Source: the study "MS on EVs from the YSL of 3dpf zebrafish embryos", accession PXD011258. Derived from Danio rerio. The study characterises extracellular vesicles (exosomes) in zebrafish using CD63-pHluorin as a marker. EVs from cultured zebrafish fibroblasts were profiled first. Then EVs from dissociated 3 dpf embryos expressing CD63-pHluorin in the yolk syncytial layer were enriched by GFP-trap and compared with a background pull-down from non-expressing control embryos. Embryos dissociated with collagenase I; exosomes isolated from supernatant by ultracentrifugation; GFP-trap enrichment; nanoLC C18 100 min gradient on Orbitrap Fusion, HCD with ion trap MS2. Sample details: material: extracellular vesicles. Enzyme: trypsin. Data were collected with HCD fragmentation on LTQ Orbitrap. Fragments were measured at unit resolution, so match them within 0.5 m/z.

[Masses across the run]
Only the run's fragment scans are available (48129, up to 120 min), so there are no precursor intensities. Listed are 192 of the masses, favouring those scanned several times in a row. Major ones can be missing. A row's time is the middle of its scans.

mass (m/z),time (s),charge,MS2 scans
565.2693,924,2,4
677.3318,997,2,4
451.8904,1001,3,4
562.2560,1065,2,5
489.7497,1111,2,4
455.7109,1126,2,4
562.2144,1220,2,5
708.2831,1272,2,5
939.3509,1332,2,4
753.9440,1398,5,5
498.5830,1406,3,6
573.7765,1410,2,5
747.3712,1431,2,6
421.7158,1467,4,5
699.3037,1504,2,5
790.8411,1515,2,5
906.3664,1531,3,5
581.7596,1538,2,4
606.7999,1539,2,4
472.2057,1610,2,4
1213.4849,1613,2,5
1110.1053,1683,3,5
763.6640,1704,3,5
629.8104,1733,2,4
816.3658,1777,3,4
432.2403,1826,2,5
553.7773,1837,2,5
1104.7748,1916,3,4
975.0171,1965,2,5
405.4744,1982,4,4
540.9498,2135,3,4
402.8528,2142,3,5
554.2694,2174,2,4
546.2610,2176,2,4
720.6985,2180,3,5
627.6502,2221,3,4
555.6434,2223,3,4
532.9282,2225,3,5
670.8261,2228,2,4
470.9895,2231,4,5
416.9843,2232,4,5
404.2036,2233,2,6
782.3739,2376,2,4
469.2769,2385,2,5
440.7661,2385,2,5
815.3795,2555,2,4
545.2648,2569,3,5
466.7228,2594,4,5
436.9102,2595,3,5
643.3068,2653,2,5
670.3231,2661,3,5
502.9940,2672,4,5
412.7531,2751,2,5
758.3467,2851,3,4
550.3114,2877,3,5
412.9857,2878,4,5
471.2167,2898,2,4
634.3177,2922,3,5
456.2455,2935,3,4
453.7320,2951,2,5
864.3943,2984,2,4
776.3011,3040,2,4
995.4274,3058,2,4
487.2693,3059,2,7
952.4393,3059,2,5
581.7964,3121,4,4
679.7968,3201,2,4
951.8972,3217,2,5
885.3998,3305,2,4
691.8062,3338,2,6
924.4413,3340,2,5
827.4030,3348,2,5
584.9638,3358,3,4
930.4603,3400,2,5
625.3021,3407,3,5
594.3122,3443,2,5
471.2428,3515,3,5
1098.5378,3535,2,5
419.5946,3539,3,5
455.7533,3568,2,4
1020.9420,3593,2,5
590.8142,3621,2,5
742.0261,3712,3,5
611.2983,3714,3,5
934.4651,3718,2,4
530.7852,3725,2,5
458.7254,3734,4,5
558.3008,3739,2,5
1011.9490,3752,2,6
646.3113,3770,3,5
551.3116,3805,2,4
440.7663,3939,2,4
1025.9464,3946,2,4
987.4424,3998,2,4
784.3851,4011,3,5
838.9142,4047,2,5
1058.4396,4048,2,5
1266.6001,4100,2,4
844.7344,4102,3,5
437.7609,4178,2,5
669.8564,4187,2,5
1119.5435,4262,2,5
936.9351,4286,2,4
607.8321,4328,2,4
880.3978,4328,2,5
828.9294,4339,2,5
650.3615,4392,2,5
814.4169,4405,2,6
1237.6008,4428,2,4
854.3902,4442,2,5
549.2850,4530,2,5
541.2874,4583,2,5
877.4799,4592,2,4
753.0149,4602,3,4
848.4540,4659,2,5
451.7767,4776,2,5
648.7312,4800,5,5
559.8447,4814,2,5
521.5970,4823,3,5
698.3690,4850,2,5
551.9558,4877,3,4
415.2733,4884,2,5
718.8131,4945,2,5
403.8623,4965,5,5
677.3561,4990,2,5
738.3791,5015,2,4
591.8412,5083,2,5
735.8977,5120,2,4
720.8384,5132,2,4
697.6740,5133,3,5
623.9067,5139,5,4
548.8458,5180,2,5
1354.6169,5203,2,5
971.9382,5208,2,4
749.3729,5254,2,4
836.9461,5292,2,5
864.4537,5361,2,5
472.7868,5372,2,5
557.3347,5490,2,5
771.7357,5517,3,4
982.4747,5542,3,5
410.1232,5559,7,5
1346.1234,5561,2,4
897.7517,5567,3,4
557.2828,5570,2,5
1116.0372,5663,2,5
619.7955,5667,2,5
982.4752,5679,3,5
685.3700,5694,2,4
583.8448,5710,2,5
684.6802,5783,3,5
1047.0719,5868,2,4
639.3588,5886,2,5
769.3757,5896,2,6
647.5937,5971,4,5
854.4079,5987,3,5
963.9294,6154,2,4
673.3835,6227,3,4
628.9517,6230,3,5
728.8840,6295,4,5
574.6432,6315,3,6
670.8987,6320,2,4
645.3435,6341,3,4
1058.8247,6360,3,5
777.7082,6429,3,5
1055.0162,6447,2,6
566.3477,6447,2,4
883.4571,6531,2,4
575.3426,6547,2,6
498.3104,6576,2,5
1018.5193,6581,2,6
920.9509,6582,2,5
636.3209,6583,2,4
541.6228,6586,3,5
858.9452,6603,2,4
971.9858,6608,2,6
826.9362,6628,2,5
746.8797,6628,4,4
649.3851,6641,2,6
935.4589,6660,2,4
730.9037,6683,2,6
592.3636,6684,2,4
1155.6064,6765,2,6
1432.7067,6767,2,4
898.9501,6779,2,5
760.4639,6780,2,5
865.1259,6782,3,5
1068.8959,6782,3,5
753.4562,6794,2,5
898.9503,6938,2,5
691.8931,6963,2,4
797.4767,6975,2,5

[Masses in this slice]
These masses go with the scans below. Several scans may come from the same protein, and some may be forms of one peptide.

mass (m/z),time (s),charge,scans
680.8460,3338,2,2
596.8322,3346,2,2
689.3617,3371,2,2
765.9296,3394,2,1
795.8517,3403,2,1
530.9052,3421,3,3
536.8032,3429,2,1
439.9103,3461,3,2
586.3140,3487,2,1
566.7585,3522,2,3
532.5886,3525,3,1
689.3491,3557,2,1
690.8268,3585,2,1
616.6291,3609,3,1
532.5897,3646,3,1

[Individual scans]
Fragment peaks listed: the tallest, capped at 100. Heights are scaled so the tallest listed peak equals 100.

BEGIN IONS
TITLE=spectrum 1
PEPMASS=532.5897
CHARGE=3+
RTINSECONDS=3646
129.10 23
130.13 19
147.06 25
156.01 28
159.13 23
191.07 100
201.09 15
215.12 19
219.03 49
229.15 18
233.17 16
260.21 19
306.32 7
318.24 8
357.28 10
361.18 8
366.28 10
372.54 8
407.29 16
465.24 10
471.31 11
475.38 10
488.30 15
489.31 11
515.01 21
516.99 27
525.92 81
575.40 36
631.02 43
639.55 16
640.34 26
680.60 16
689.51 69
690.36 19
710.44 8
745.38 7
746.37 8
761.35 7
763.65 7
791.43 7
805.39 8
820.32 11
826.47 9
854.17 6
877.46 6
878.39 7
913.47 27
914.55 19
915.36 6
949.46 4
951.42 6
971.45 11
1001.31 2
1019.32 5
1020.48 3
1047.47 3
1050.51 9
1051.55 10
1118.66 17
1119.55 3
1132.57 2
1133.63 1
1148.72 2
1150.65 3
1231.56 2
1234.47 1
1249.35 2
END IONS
Matched peaks: no ion series assigned
Putative peptide: not identified

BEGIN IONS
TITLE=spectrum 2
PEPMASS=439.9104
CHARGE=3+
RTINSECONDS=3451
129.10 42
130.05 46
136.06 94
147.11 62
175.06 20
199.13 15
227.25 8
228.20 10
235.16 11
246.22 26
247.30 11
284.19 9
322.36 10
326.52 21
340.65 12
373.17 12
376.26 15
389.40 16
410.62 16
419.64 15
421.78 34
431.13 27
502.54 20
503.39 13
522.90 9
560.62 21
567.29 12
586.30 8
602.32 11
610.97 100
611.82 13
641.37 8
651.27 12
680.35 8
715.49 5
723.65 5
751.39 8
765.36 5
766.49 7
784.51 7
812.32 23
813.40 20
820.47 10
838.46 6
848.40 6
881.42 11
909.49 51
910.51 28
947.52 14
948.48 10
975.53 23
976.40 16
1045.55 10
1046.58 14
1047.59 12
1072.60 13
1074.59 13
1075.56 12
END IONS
Matched peaks: 147.11: y1 +K | 246.22: y2 +V | 848.40: y8 | 560.62: y10(2+) +DR | 610.97: y11(2+) +T | 199.13: b2 +PT | 680.35: b6 | 340.65: b6(2+) | 838.46: b8 +AS | 419.64: b8(2+) | 909.49: b9 +A | 1072.60: b10 +Y | 586.30: b11(2+) +V | 129.10: y1-H2O | 130.05: y1-NH3 | 228.20: y2-H2O | 820.47: b8-H2O | 284.19: b5(2+) or y5(2+) | 376.26: y7(2+) or b7(2+) | 567.29: y5 or b5 | 751.39: b7 or y7 | 136.06: imm. Y | 910.51: b9 M+1
Putative peptide: PTDRPLASAYVK (confident)

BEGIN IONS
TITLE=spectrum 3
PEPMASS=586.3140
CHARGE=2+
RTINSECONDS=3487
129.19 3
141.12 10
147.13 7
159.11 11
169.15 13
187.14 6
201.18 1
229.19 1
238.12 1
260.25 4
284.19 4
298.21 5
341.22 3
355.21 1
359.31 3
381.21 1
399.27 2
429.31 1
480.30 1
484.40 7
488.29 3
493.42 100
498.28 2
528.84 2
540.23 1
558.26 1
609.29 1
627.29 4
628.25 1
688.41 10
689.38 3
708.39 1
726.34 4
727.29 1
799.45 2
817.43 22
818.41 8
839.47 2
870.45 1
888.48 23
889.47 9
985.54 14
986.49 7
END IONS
Matched peaks: 147.13: y1 +K | 260.25: y2 +L | 359.31: y3 +V | 488.29: y4 +E | 688.41: y6 +TV | 817.43: y7 +Q[Deamidated] | 888.48: y8 +A | 985.54: y9 +P | 493.42: y9(2+) | 187.14: b2 +DA | 284.19: b3 +P | 355.21: b4 +A | 129.19: y1-H2O | 341.22: y3-H2O | 169.15: b2-H2O | 159.11: a2 | 689.38: y6 M+1 | 818.41: y7 M+1 | 889.47: y8 M+1 | 986.49: y9 M+1
Putative peptide: DAPAQ[Deamidated]TVEVLK (confident)

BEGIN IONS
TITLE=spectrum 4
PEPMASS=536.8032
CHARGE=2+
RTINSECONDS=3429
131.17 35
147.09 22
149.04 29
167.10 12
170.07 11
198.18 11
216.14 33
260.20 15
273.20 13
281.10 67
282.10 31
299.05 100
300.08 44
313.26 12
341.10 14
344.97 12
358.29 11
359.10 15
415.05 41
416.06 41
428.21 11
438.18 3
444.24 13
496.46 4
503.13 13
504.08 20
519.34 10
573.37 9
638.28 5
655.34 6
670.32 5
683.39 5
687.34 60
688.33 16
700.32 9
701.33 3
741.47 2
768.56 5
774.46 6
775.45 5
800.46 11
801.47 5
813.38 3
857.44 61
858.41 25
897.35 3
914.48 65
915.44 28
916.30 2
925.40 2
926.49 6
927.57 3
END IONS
Matched peaks: 147.09: y1 +K | 260.20: y2 +L | 444.24: y4 +AL | 573.37: y5 +E | 687.34: y6 +N | 800.46: y7 +I | 857.44: y8 +G | 914.48: y9 +G | 216.14: b2 +[Carbamidomethyl]-TG | 273.20: b3 +G | 700.32: b7 | 813.38: b8 +L | 926.49: b9 +L | 670.32: y6-NH3 | 198.18: b2-H2O | 683.39: b7-NH3 | 131.17: a1 | 688.33: y6 M+1 | 701.33: b7 M+1 | 801.47: y7 M+1 | 858.41: y8 M+1 | 915.44: y9 M+1 | 927.57: b9 M+1
Putative peptide: [Carbamidomethyl]-TGGINEALLK (leaning)

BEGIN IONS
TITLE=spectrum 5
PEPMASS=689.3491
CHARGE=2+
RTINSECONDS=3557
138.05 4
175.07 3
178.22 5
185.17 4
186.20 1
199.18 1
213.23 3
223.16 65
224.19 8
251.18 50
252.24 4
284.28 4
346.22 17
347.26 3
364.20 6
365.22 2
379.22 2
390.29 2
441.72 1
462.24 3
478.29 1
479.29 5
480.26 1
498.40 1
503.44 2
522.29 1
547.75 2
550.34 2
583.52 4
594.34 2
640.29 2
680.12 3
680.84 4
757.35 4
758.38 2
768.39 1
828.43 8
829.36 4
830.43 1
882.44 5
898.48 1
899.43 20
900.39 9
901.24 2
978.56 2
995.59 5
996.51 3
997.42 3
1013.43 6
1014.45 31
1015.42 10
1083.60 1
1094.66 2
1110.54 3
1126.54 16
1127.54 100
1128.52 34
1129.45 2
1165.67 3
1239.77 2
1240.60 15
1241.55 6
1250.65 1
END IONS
Matched peaks: 175.07: y1 +R | 379.22: y3 +GF | 594.34: y5 +NT | 757.35: y6 +Y | 828.43: y7 +A | 899.43: y8 +A | 1014.45: y9 +N[Deamidated] | 1127.54: y10 +L | 1240.60: y11 +I | 251.18: b2 +HI | 364.20: b3 +L | 479.29: b4 +N[Deamidated] | 550.34: b5 +A | 898.48: b8 +AYN | 882.44: y8-NH3 | 1110.54: y10-NH3 | 346.22: b3-H2O | 223.16: a2 | 365.22: b3 M+1 | 758.38: y6 M+1 | 829.36: y7 M+1 | 900.39: y8 M+1 | 1015.42: y9 M+1 | 1128.52: y10 M+1 | 1241.55: y11 M+1
Putative peptide: HILN[Deamidated]AAYNTGFR (confident)

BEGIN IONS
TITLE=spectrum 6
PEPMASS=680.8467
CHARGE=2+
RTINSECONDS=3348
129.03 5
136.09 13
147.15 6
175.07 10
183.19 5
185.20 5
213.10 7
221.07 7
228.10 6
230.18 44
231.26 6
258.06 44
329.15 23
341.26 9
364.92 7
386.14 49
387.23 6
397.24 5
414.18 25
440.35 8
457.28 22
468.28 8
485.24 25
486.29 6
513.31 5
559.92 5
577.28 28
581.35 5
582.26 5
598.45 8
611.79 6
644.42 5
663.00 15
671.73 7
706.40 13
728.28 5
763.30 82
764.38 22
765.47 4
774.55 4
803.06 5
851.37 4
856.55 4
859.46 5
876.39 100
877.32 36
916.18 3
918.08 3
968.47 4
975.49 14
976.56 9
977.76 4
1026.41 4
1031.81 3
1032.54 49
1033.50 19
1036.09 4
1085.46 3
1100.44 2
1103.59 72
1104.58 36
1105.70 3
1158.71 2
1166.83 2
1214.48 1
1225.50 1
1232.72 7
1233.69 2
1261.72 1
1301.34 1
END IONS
Matched peaks: 175.07: y1 +R | 414.18: y4 +PAA | 577.28: y5 +Y | 706.40: y6 +E | 763.30: y7 +G | 876.39: y8 +L | 975.49: y9 +V | 1032.54: y10 +G | 1103.59: y11 +A | 1232.72: y12 +E | 129.03: b1 +[Carbamidomethyl]-A | 258.06: b2 +E | 329.15: b3 +A | 386.14: b4 +G | 485.24: b5 +V | 598.45: b6 +L | 228.10: y2-H2O | 397.24: y4-NH3 | 859.46: y8-NH3 | 1085.46: y11-H2O | 1026.41: b10-H2O | 230.18: a2 | 457.28: a5 | 136.09: imm. Y | 387.23: b4 M+1 | 486.29: b5 M+1 | 764.38: y7 M+1 | 877.32: y8 M+1 | 976.56: y9 M+1 | 1033.50: y10 M+1 | 1104.58: y11 M+1 | 1233.69: y12 M+1
Putative peptide: [Carbamidomethyl]-AEAGVLGEYPAAR (leaning)

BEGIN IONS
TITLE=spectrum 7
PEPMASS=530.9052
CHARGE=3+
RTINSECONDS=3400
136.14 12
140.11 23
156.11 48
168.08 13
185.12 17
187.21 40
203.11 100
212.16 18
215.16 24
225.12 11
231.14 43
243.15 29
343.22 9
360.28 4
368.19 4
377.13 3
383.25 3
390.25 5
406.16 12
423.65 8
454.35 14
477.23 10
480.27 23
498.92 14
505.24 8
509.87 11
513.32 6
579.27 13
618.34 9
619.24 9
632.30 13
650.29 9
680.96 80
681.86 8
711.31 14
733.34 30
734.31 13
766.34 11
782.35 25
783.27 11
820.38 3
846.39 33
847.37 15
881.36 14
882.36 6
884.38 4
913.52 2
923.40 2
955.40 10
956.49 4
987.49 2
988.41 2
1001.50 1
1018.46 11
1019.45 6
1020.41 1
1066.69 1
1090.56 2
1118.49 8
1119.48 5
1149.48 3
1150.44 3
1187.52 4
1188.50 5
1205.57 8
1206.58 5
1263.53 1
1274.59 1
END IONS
Matched peaks: 156.11: y1 +H | 243.15: y2 +S | 406.16: y3 +Y | 477.23: y4 +A | 711.31: y6 +SF | 782.35: y7 +A | 881.36: y8 +V | 1018.46: y9 +H | 509.87: y9(2+) | 1149.48: y10 +M | 1263.53: y11 +N | 632.30: y11(2+) | 680.96: y12(2+) +P | 454.35: y12(3+) | 231.14: b2 +TE | 225.12: y2-H2O | 203.11: a2 | 136.14: imm. Y | 783.27: y7 M+1 | 882.36: y8 M+1 | 1019.45: y9 M+1
Putative peptide: TEPNMHVASFAYSH (confident)

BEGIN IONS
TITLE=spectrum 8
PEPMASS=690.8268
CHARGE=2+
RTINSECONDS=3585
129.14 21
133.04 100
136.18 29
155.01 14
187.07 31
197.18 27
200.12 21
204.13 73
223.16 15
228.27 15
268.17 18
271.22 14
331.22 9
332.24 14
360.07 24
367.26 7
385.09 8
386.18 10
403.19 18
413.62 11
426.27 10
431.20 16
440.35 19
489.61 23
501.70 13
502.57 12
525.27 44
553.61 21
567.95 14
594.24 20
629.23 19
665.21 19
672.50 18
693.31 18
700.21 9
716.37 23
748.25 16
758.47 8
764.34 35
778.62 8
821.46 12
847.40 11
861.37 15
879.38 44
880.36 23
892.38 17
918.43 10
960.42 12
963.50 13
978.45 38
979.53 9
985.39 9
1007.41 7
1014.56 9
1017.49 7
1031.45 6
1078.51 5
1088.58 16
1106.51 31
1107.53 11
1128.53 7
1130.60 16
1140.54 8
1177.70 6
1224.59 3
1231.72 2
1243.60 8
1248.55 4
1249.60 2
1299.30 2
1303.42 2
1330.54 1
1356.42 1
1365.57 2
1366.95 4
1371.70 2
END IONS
Matched peaks: 133.04: y1 +N | 204.13: y2 +A | 332.24: y4 +GA | 403.19: y5 +A | 665.21: y7 +YV | 716.37: b7 | 879.38: b8 +Y | 978.45: b9 +V | 1106.51: b11 +AG | 1177.70: b12 +A | 1248.55: b13 +A | 385.09: y5-H2O | 386.18: y5-NH3 | 197.18: b2-H2O | 268.17: b3-H2O | 861.37: b8-H2O | 960.42: b9-H2O | 1031.45: b10-H2O | 1088.58: b11-H2O | 187.07: a2 | 136.18: imm. Y | 880.36: b8 M+1 | 979.53: b9 M+1 | 1107.53: b11 M+1
Putative peptide: ITAPDM[Oxidation]AYVAGAAN (fairly confident); else ITAP[Oxidation]DMAYVAGAAN (doubtful)
These differ only in where the modification sits.

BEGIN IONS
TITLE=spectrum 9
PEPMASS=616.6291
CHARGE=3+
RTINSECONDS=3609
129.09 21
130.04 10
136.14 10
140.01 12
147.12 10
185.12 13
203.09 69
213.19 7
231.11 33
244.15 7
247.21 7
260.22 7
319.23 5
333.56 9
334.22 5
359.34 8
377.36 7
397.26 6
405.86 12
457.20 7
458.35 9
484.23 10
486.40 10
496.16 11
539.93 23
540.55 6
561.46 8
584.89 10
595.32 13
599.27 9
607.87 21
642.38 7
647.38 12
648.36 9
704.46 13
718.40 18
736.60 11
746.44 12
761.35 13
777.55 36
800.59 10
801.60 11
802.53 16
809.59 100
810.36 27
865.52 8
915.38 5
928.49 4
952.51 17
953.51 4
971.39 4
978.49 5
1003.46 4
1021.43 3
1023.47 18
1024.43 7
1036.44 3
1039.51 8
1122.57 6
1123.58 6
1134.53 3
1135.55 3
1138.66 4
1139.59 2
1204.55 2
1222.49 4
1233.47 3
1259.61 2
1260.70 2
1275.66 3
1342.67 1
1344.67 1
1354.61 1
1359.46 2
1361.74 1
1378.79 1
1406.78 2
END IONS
Relative to scan 7, the neutral mass is about 257.17 Da heavier. Recurring here: scan 7's b2. Moved by the same mass, divided by the ion's charge: scan 7's y10 to 1406.78 (y12 here), y11(2+) to 761.35 (y13(2+) here), y12(2+) to 809.59 (y14(2+) here), y12(3+) to 539.93 (y14(3+) here).
Matched peaks: 147.12: y1 +K | 260.22: y2 +I | 397.26: y3 +H | 484.23: y4 +S | 647.38: y5 +Y | 718.40: y6 +A | 865.52: y7 +F | 952.51: y8 +S | 1023.47: y9 +A | 1122.57: y10 +V | 1259.61: y11 +H | 1406.78: y12 +M[Oxidation] | 761.35: y13(2+) +N | 809.59: y14(2+) +P | 539.93: y14(3+) | 231.11: b2 +TE | 129.09: y1-H2O | 800.59: y14-H2O(2+) | 213.19: b2-H2O | 203.09: a2 | 136.14: imm. Y | 953.51: y8 M+1 | 1024.43: y9 M+1 | 1260.70: y11 M+1
Putative peptide: TEPNM[Oxidation]HVASFAYSHIK (leaning); else TEP[Oxidation]NMHVASFAYSHIK (doubtful)
These differ only in where the modification sits.

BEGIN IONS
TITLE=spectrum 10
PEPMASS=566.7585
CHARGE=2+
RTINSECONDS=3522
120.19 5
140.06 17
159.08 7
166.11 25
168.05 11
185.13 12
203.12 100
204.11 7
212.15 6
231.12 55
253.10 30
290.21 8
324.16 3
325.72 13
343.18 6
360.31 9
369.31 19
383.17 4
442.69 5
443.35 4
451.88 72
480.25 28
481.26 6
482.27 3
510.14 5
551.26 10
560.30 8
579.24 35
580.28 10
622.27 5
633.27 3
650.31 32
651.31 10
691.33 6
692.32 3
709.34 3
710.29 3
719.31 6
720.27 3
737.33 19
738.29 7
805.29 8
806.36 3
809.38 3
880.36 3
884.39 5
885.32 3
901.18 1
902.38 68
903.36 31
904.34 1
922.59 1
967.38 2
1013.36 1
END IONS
Against scan 7, the neutral mass is about 458.19 Da lighter. Shared peaks include scan 7's b2. Shifted by that mass: scan 7's y6 to 253.10 (y2 here), y7 to 324.16 (y3 here), y9 to 560.30 (y5 here), y10 to 691.33 (y6 here), y11 to 805.29 (y7 here).
Matched peaks: 166.11: y1 +F | 253.10: y2 +S | 324.16: y3 +A | 560.30: y5 +HV | 691.33: y6 +M | 805.29: y7 +N | 902.38: y8 +P | 451.88: y8(2+) | 231.12: b2 +TE | 710.29: b6 | 809.38: b7 +V | 880.36: b8 +A | 967.38: b9 +S | 884.39: y8-H2O | 1013.36: y9-H2O | 203.12: a2 | 120.19: imm. F | 806.36: y7 M+1 | 903.36: y8 M+1
Putative peptide: TEPNMHVASF (confident)

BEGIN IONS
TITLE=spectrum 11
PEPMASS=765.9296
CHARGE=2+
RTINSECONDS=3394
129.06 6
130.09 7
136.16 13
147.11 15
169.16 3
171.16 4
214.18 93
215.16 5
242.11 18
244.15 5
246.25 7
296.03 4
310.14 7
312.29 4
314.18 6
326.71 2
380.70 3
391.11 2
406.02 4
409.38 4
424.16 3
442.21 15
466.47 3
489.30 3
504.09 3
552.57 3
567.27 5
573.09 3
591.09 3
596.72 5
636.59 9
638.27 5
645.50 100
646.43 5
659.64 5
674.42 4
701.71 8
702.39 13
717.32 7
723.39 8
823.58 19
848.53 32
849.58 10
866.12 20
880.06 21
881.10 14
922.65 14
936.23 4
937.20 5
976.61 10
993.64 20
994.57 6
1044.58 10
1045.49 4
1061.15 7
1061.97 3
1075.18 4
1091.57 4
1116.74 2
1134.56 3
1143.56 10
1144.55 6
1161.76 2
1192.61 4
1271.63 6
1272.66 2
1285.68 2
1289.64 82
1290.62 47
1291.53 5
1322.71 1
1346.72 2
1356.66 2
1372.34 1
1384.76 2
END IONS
Matched peaks: 147.11: y1 +K | 246.25: y2 +V | 409.38: y3 +Y | 567.27: y5 +SA | 638.27: y6 +A | 848.53: y8 +PL | 976.61: y9 +K | 1091.57: y10 +D | 1192.61: y11 +T | 1289.64: y12 +P | 645.50: y12(2+) | 702.39: y13(2+) +L | 242.11: b2 +[Carbamidomethyl]-AL | 1285.68: b12 | 130.09: y1-NH3 | 1271.63: y12-H2O | 636.59: y12-H2O(2+) | 214.18: a2 | 136.16: imm. Y | 849.58: y8 M+1 | 1290.62: y12 M+1
Putative peptide: [Carbamidomethyl]-ALPTDKPLASAYVK (fairly confident)

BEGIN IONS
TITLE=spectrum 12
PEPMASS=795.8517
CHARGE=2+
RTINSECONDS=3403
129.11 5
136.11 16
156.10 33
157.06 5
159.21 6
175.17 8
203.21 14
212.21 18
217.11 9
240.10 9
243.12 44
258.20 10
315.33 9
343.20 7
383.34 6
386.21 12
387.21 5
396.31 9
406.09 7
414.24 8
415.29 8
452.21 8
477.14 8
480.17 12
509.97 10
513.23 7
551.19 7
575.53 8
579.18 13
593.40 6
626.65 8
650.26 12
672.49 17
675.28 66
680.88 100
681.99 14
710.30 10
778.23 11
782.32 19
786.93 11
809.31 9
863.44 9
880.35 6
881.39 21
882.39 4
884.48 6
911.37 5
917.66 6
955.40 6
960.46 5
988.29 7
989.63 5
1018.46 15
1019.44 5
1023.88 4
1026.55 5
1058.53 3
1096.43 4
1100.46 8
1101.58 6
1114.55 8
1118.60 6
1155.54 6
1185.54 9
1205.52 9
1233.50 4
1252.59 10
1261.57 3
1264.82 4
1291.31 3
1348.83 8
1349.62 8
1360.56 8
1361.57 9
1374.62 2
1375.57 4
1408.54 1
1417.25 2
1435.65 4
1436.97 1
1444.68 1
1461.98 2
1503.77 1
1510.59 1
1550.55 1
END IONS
Same neutral mass as scan 7, in a different charge state and at about the same time. The peaks in common include scan 7's y2, y3, y4, y7, y8, y9, y9(2+) and y12(2+).
Matched peaks: 156.10: y1 +H | 243.12: y2 +S | 406.09: y3 +Y | 477.14: y4 +A | 782.32: y7 +ASF | 881.39: y8 +V | 1018.46: y9 +H | 509.97: y9(2+) | 1360.56: y12 +PNM | 680.88: y12(2+) | 710.30: b6 | 809.31: b7 +V | 880.35: b8 +A | 1114.55: b10 +SF | 1185.54: b11 +A | 675.28: b12(2+) +Y | 1435.65: b13 +S | 1096.43: b10-H2O | 203.21: a2 | 414.24: a4 | 863.44: y8-H2O or b8-NH3 | 786.93: prec-H2O(2+) | 136.11: imm. Y | 882.39: y8 M+1 | 1019.44: y9 M+1
Putative peptide: TEPNMHVASFAYSH (confident)

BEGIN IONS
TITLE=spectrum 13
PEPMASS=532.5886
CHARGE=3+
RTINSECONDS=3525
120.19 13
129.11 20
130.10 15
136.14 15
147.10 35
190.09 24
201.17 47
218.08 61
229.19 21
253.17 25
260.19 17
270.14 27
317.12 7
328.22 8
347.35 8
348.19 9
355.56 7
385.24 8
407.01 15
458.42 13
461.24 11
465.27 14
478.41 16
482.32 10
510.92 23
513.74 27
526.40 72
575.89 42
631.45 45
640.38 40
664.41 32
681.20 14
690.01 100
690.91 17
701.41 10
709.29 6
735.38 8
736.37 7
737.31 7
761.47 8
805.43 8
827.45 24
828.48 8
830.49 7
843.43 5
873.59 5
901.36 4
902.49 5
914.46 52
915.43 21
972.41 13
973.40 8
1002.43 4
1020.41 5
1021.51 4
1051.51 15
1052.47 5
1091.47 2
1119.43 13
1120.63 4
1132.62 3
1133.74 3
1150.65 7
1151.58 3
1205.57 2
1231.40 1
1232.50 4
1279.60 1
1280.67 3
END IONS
Matched peaks: 147.10: y1 +K | 260.19: y2 +I | 478.41: y4 +AF | 664.41: y6 +N[Deamidated]A | 827.45: y7 +Y | 914.46: y8 +S | 1051.51: y9 +H | 526.40: y9(2+) | 1150.65: y10 +V | 575.89: y10(2+) | 1279.60: y11 +E | 640.38: y11(2+) | 690.01: y12(2+) +V | 513.74: y13(3+) +C[Carbamidomethyl] | 218.08: b2 +GC[Carbamidomethyl] | 317.12: b3 +V | 385.24: b7(2+) | 129.11: y1-H2O | 461.24: y4-NH3 | 1132.62: y10-H2O | 631.45: y11-H2O(2+) | 190.09: a2 | 120.19: imm. F | 136.14: imm. Y | 828.48: y7 M+1 | 915.43: y8 M+1 | 1052.47: y9 M+1 | 1151.58: y10 M+1
Putative peptide: GC[Carbamidomethyl]VEVHSYN[Deamidated]AAFIK (confident)

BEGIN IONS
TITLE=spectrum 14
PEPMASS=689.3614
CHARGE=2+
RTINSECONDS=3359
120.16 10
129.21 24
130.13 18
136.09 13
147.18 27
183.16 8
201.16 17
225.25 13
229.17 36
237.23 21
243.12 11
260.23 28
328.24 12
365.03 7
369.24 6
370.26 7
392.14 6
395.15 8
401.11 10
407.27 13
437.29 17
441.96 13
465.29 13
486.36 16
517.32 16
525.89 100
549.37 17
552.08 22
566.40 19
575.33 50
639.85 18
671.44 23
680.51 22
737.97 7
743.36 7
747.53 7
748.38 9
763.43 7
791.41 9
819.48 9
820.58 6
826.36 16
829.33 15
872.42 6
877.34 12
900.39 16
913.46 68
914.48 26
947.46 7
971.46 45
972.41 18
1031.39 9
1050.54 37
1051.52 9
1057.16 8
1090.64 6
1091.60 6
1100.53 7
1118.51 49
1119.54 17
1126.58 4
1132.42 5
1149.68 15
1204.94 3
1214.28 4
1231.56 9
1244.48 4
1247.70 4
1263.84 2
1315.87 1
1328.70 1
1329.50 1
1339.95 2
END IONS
Matched peaks: 147.18: y1 +K | 260.23: y2 +I | 407.27: y3 +F | 549.37: y5 +AA | 826.36: y7 +YN | 913.46: y8 +S | 1050.54: y9 +H | 525.89: y9(2+) | 1149.68: y10 +V | 575.33: y10(2+) | 639.85: y11(2+) +E | 229.17: b2 +VE | 328.24: b3 +V | 465.29: b4 +H | 829.33: b7 +SYN | 900.39: b8 +A | 971.46: b9 +A | 486.36: b9(2+) | 1118.51: b10 +F | 1231.56: b11 +I | 243.12: y2-NH3 | 566.40: y10-H2O(2+) | 1100.53: b10-H2O | 201.16: a2 | 437.29: a4 | 872.42: a8 | 680.51: prec-H2O(2+) | 120.16: imm. F | 136.09: imm. Y | 914.48: y8 M+1 | 972.41: b9 M+1 | 1051.52: y9 M+1 | 1119.54: b10 M+1
Putative peptide: VEVHSYNAAFIK (confident)

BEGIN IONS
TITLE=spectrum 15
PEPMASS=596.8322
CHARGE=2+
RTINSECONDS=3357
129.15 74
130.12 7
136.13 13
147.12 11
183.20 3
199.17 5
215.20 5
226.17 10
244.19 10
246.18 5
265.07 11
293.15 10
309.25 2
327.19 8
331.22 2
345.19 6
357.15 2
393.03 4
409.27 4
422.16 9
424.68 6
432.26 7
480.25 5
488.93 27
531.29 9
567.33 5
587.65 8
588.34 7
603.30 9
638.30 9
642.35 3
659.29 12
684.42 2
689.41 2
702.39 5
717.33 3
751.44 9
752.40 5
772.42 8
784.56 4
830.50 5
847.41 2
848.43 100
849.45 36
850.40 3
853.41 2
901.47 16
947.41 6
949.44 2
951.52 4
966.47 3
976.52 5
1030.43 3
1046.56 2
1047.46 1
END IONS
Compared with scan 11, this peptide measures about 338.19 Da lighter. The peaks in common include that scan's y1, y2, y3, y5, y6, y8 and y9. Moved by the same mass: that scan's b12 to 947.41 (b9 here).
Matched peaks: 147.12: y1 +K | 246.18: y2 +V | 409.27: y3 +Y | 480.25: y4 +A | 567.33: y5 +S | 638.30: y6 +A | 751.44: y7 +L | 848.43: y8 +P | 424.68: y8(2+) | 976.52: y9 +K | 488.93: y9(2+) | 345.19: b3 +TDK | 947.41: b9 | 1046.56: b10 +V | 129.15: y1-H2O | 830.50: y8-H2O | 199.17: b2-H2O | 327.19: b3-H2O | 136.13: imm. Y | 752.40: y7 M+1 | 849.45: y8 M+1 | 1047.46: b10 M+1
Putative peptide: TDKPLASAYVK (confident)

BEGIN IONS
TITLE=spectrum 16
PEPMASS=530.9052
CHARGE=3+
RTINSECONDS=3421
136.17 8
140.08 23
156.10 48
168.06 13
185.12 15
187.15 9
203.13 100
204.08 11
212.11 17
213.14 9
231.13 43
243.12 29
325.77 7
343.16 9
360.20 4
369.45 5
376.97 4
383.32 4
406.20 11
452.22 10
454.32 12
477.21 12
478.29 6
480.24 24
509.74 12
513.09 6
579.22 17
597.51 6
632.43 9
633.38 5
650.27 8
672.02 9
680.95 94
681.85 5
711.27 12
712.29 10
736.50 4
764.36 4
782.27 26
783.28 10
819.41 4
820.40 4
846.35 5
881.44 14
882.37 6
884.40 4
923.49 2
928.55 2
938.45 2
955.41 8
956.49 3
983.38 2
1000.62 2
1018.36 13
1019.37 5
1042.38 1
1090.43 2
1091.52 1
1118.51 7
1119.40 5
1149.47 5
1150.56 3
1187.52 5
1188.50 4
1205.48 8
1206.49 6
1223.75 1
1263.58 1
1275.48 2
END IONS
Same precursor as scan 7 and at about the same time. Shared peaks include scan 7's y8, y9, y9(2+), y10, y11, y11(2+), y12(2+) and y12(3+).
Matched peaks: 156.10: y1 +H | 243.12: y2 +S | 406.20: y3 +Y | 477.21: y4 +A | 711.27: y6 +SF | 782.27: y7 +A | 881.44: y8 +V | 1018.36: y9 +H | 509.74: y9(2+) | 1149.47: y10 +M | 1263.58: y11 +N | 632.43: y11(2+) | 680.95: y12(2+) +P | 454.32: y12(3+) | 231.13: b2 +TE | 764.36: y7-H2O | 672.02: y12-H2O(2+) | 736.50: y13-H2O(2+) | 203.13: a2 | 136.17: imm. Y | 783.28: y7 M+1 | 882.37: y8 M+1 | 1019.37: y9 M+1 | 1150.56: y10 M+1
Putative peptide: TEPNMHVASFAYSH (confident)

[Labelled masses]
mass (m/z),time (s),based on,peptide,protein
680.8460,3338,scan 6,[Carbamidomethyl]-AEAGVLGEYPAAR (uncertain),"a variant or close relative of vtg1, if the peptide is right"
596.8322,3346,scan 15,TDKPLASAYVK,a variant or close relative of vtg1
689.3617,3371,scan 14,VEVHSYNAAFIK,a variant or close relative of vtg1
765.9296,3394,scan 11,[Carbamidomethyl]-ALPTDKPLASAYVK,a variant or close relative of vtg1
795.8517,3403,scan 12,TEPNMHVASFAYSH,a variant or close relative of vtg1
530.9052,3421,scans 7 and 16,TEPNMHVASFAYSH,a variant or close relative of vtg1
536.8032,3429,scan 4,[Carbamidomethyl]-TGGINEALLK (uncertain),"a variant or close relative of vtg1, if the peptide is right"
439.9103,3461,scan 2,PTDRPLASAYVK,a variant or close relative of vtg1
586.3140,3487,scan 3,DAPAQ[Deamidated]TVEVLK,a variant or close relative of vtg1
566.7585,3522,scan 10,TEPNMHVASF,a variant or close relative of vtg1
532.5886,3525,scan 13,GC[Carbamidomethyl]VEVHSYN[Deamidated]AAFIK,a variant or close relative of vtg1
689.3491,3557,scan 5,HILN[Deamidated]AAYNTGFR,a variant or close relative of vtg1
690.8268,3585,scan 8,ITAPDM[Oxidation]AYVAGAAN (site uncertain),a variant or close relative of vtg1
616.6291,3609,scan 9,TEPNM[Oxidation]HVASFAYSHIK (uncertain),"a variant or close relative of vtg1, if the peptide is right"
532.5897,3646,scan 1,unassigned,-

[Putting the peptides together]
- Scans 2, 3, 5, 7, 8, 10, 11, 12, 13, 14, 15 and 16: 10 peptides of Vitellogenin 1 (vtg1, Q1LWN2) or of its close relatives. Scans 4, 6 and 9 may belong here too.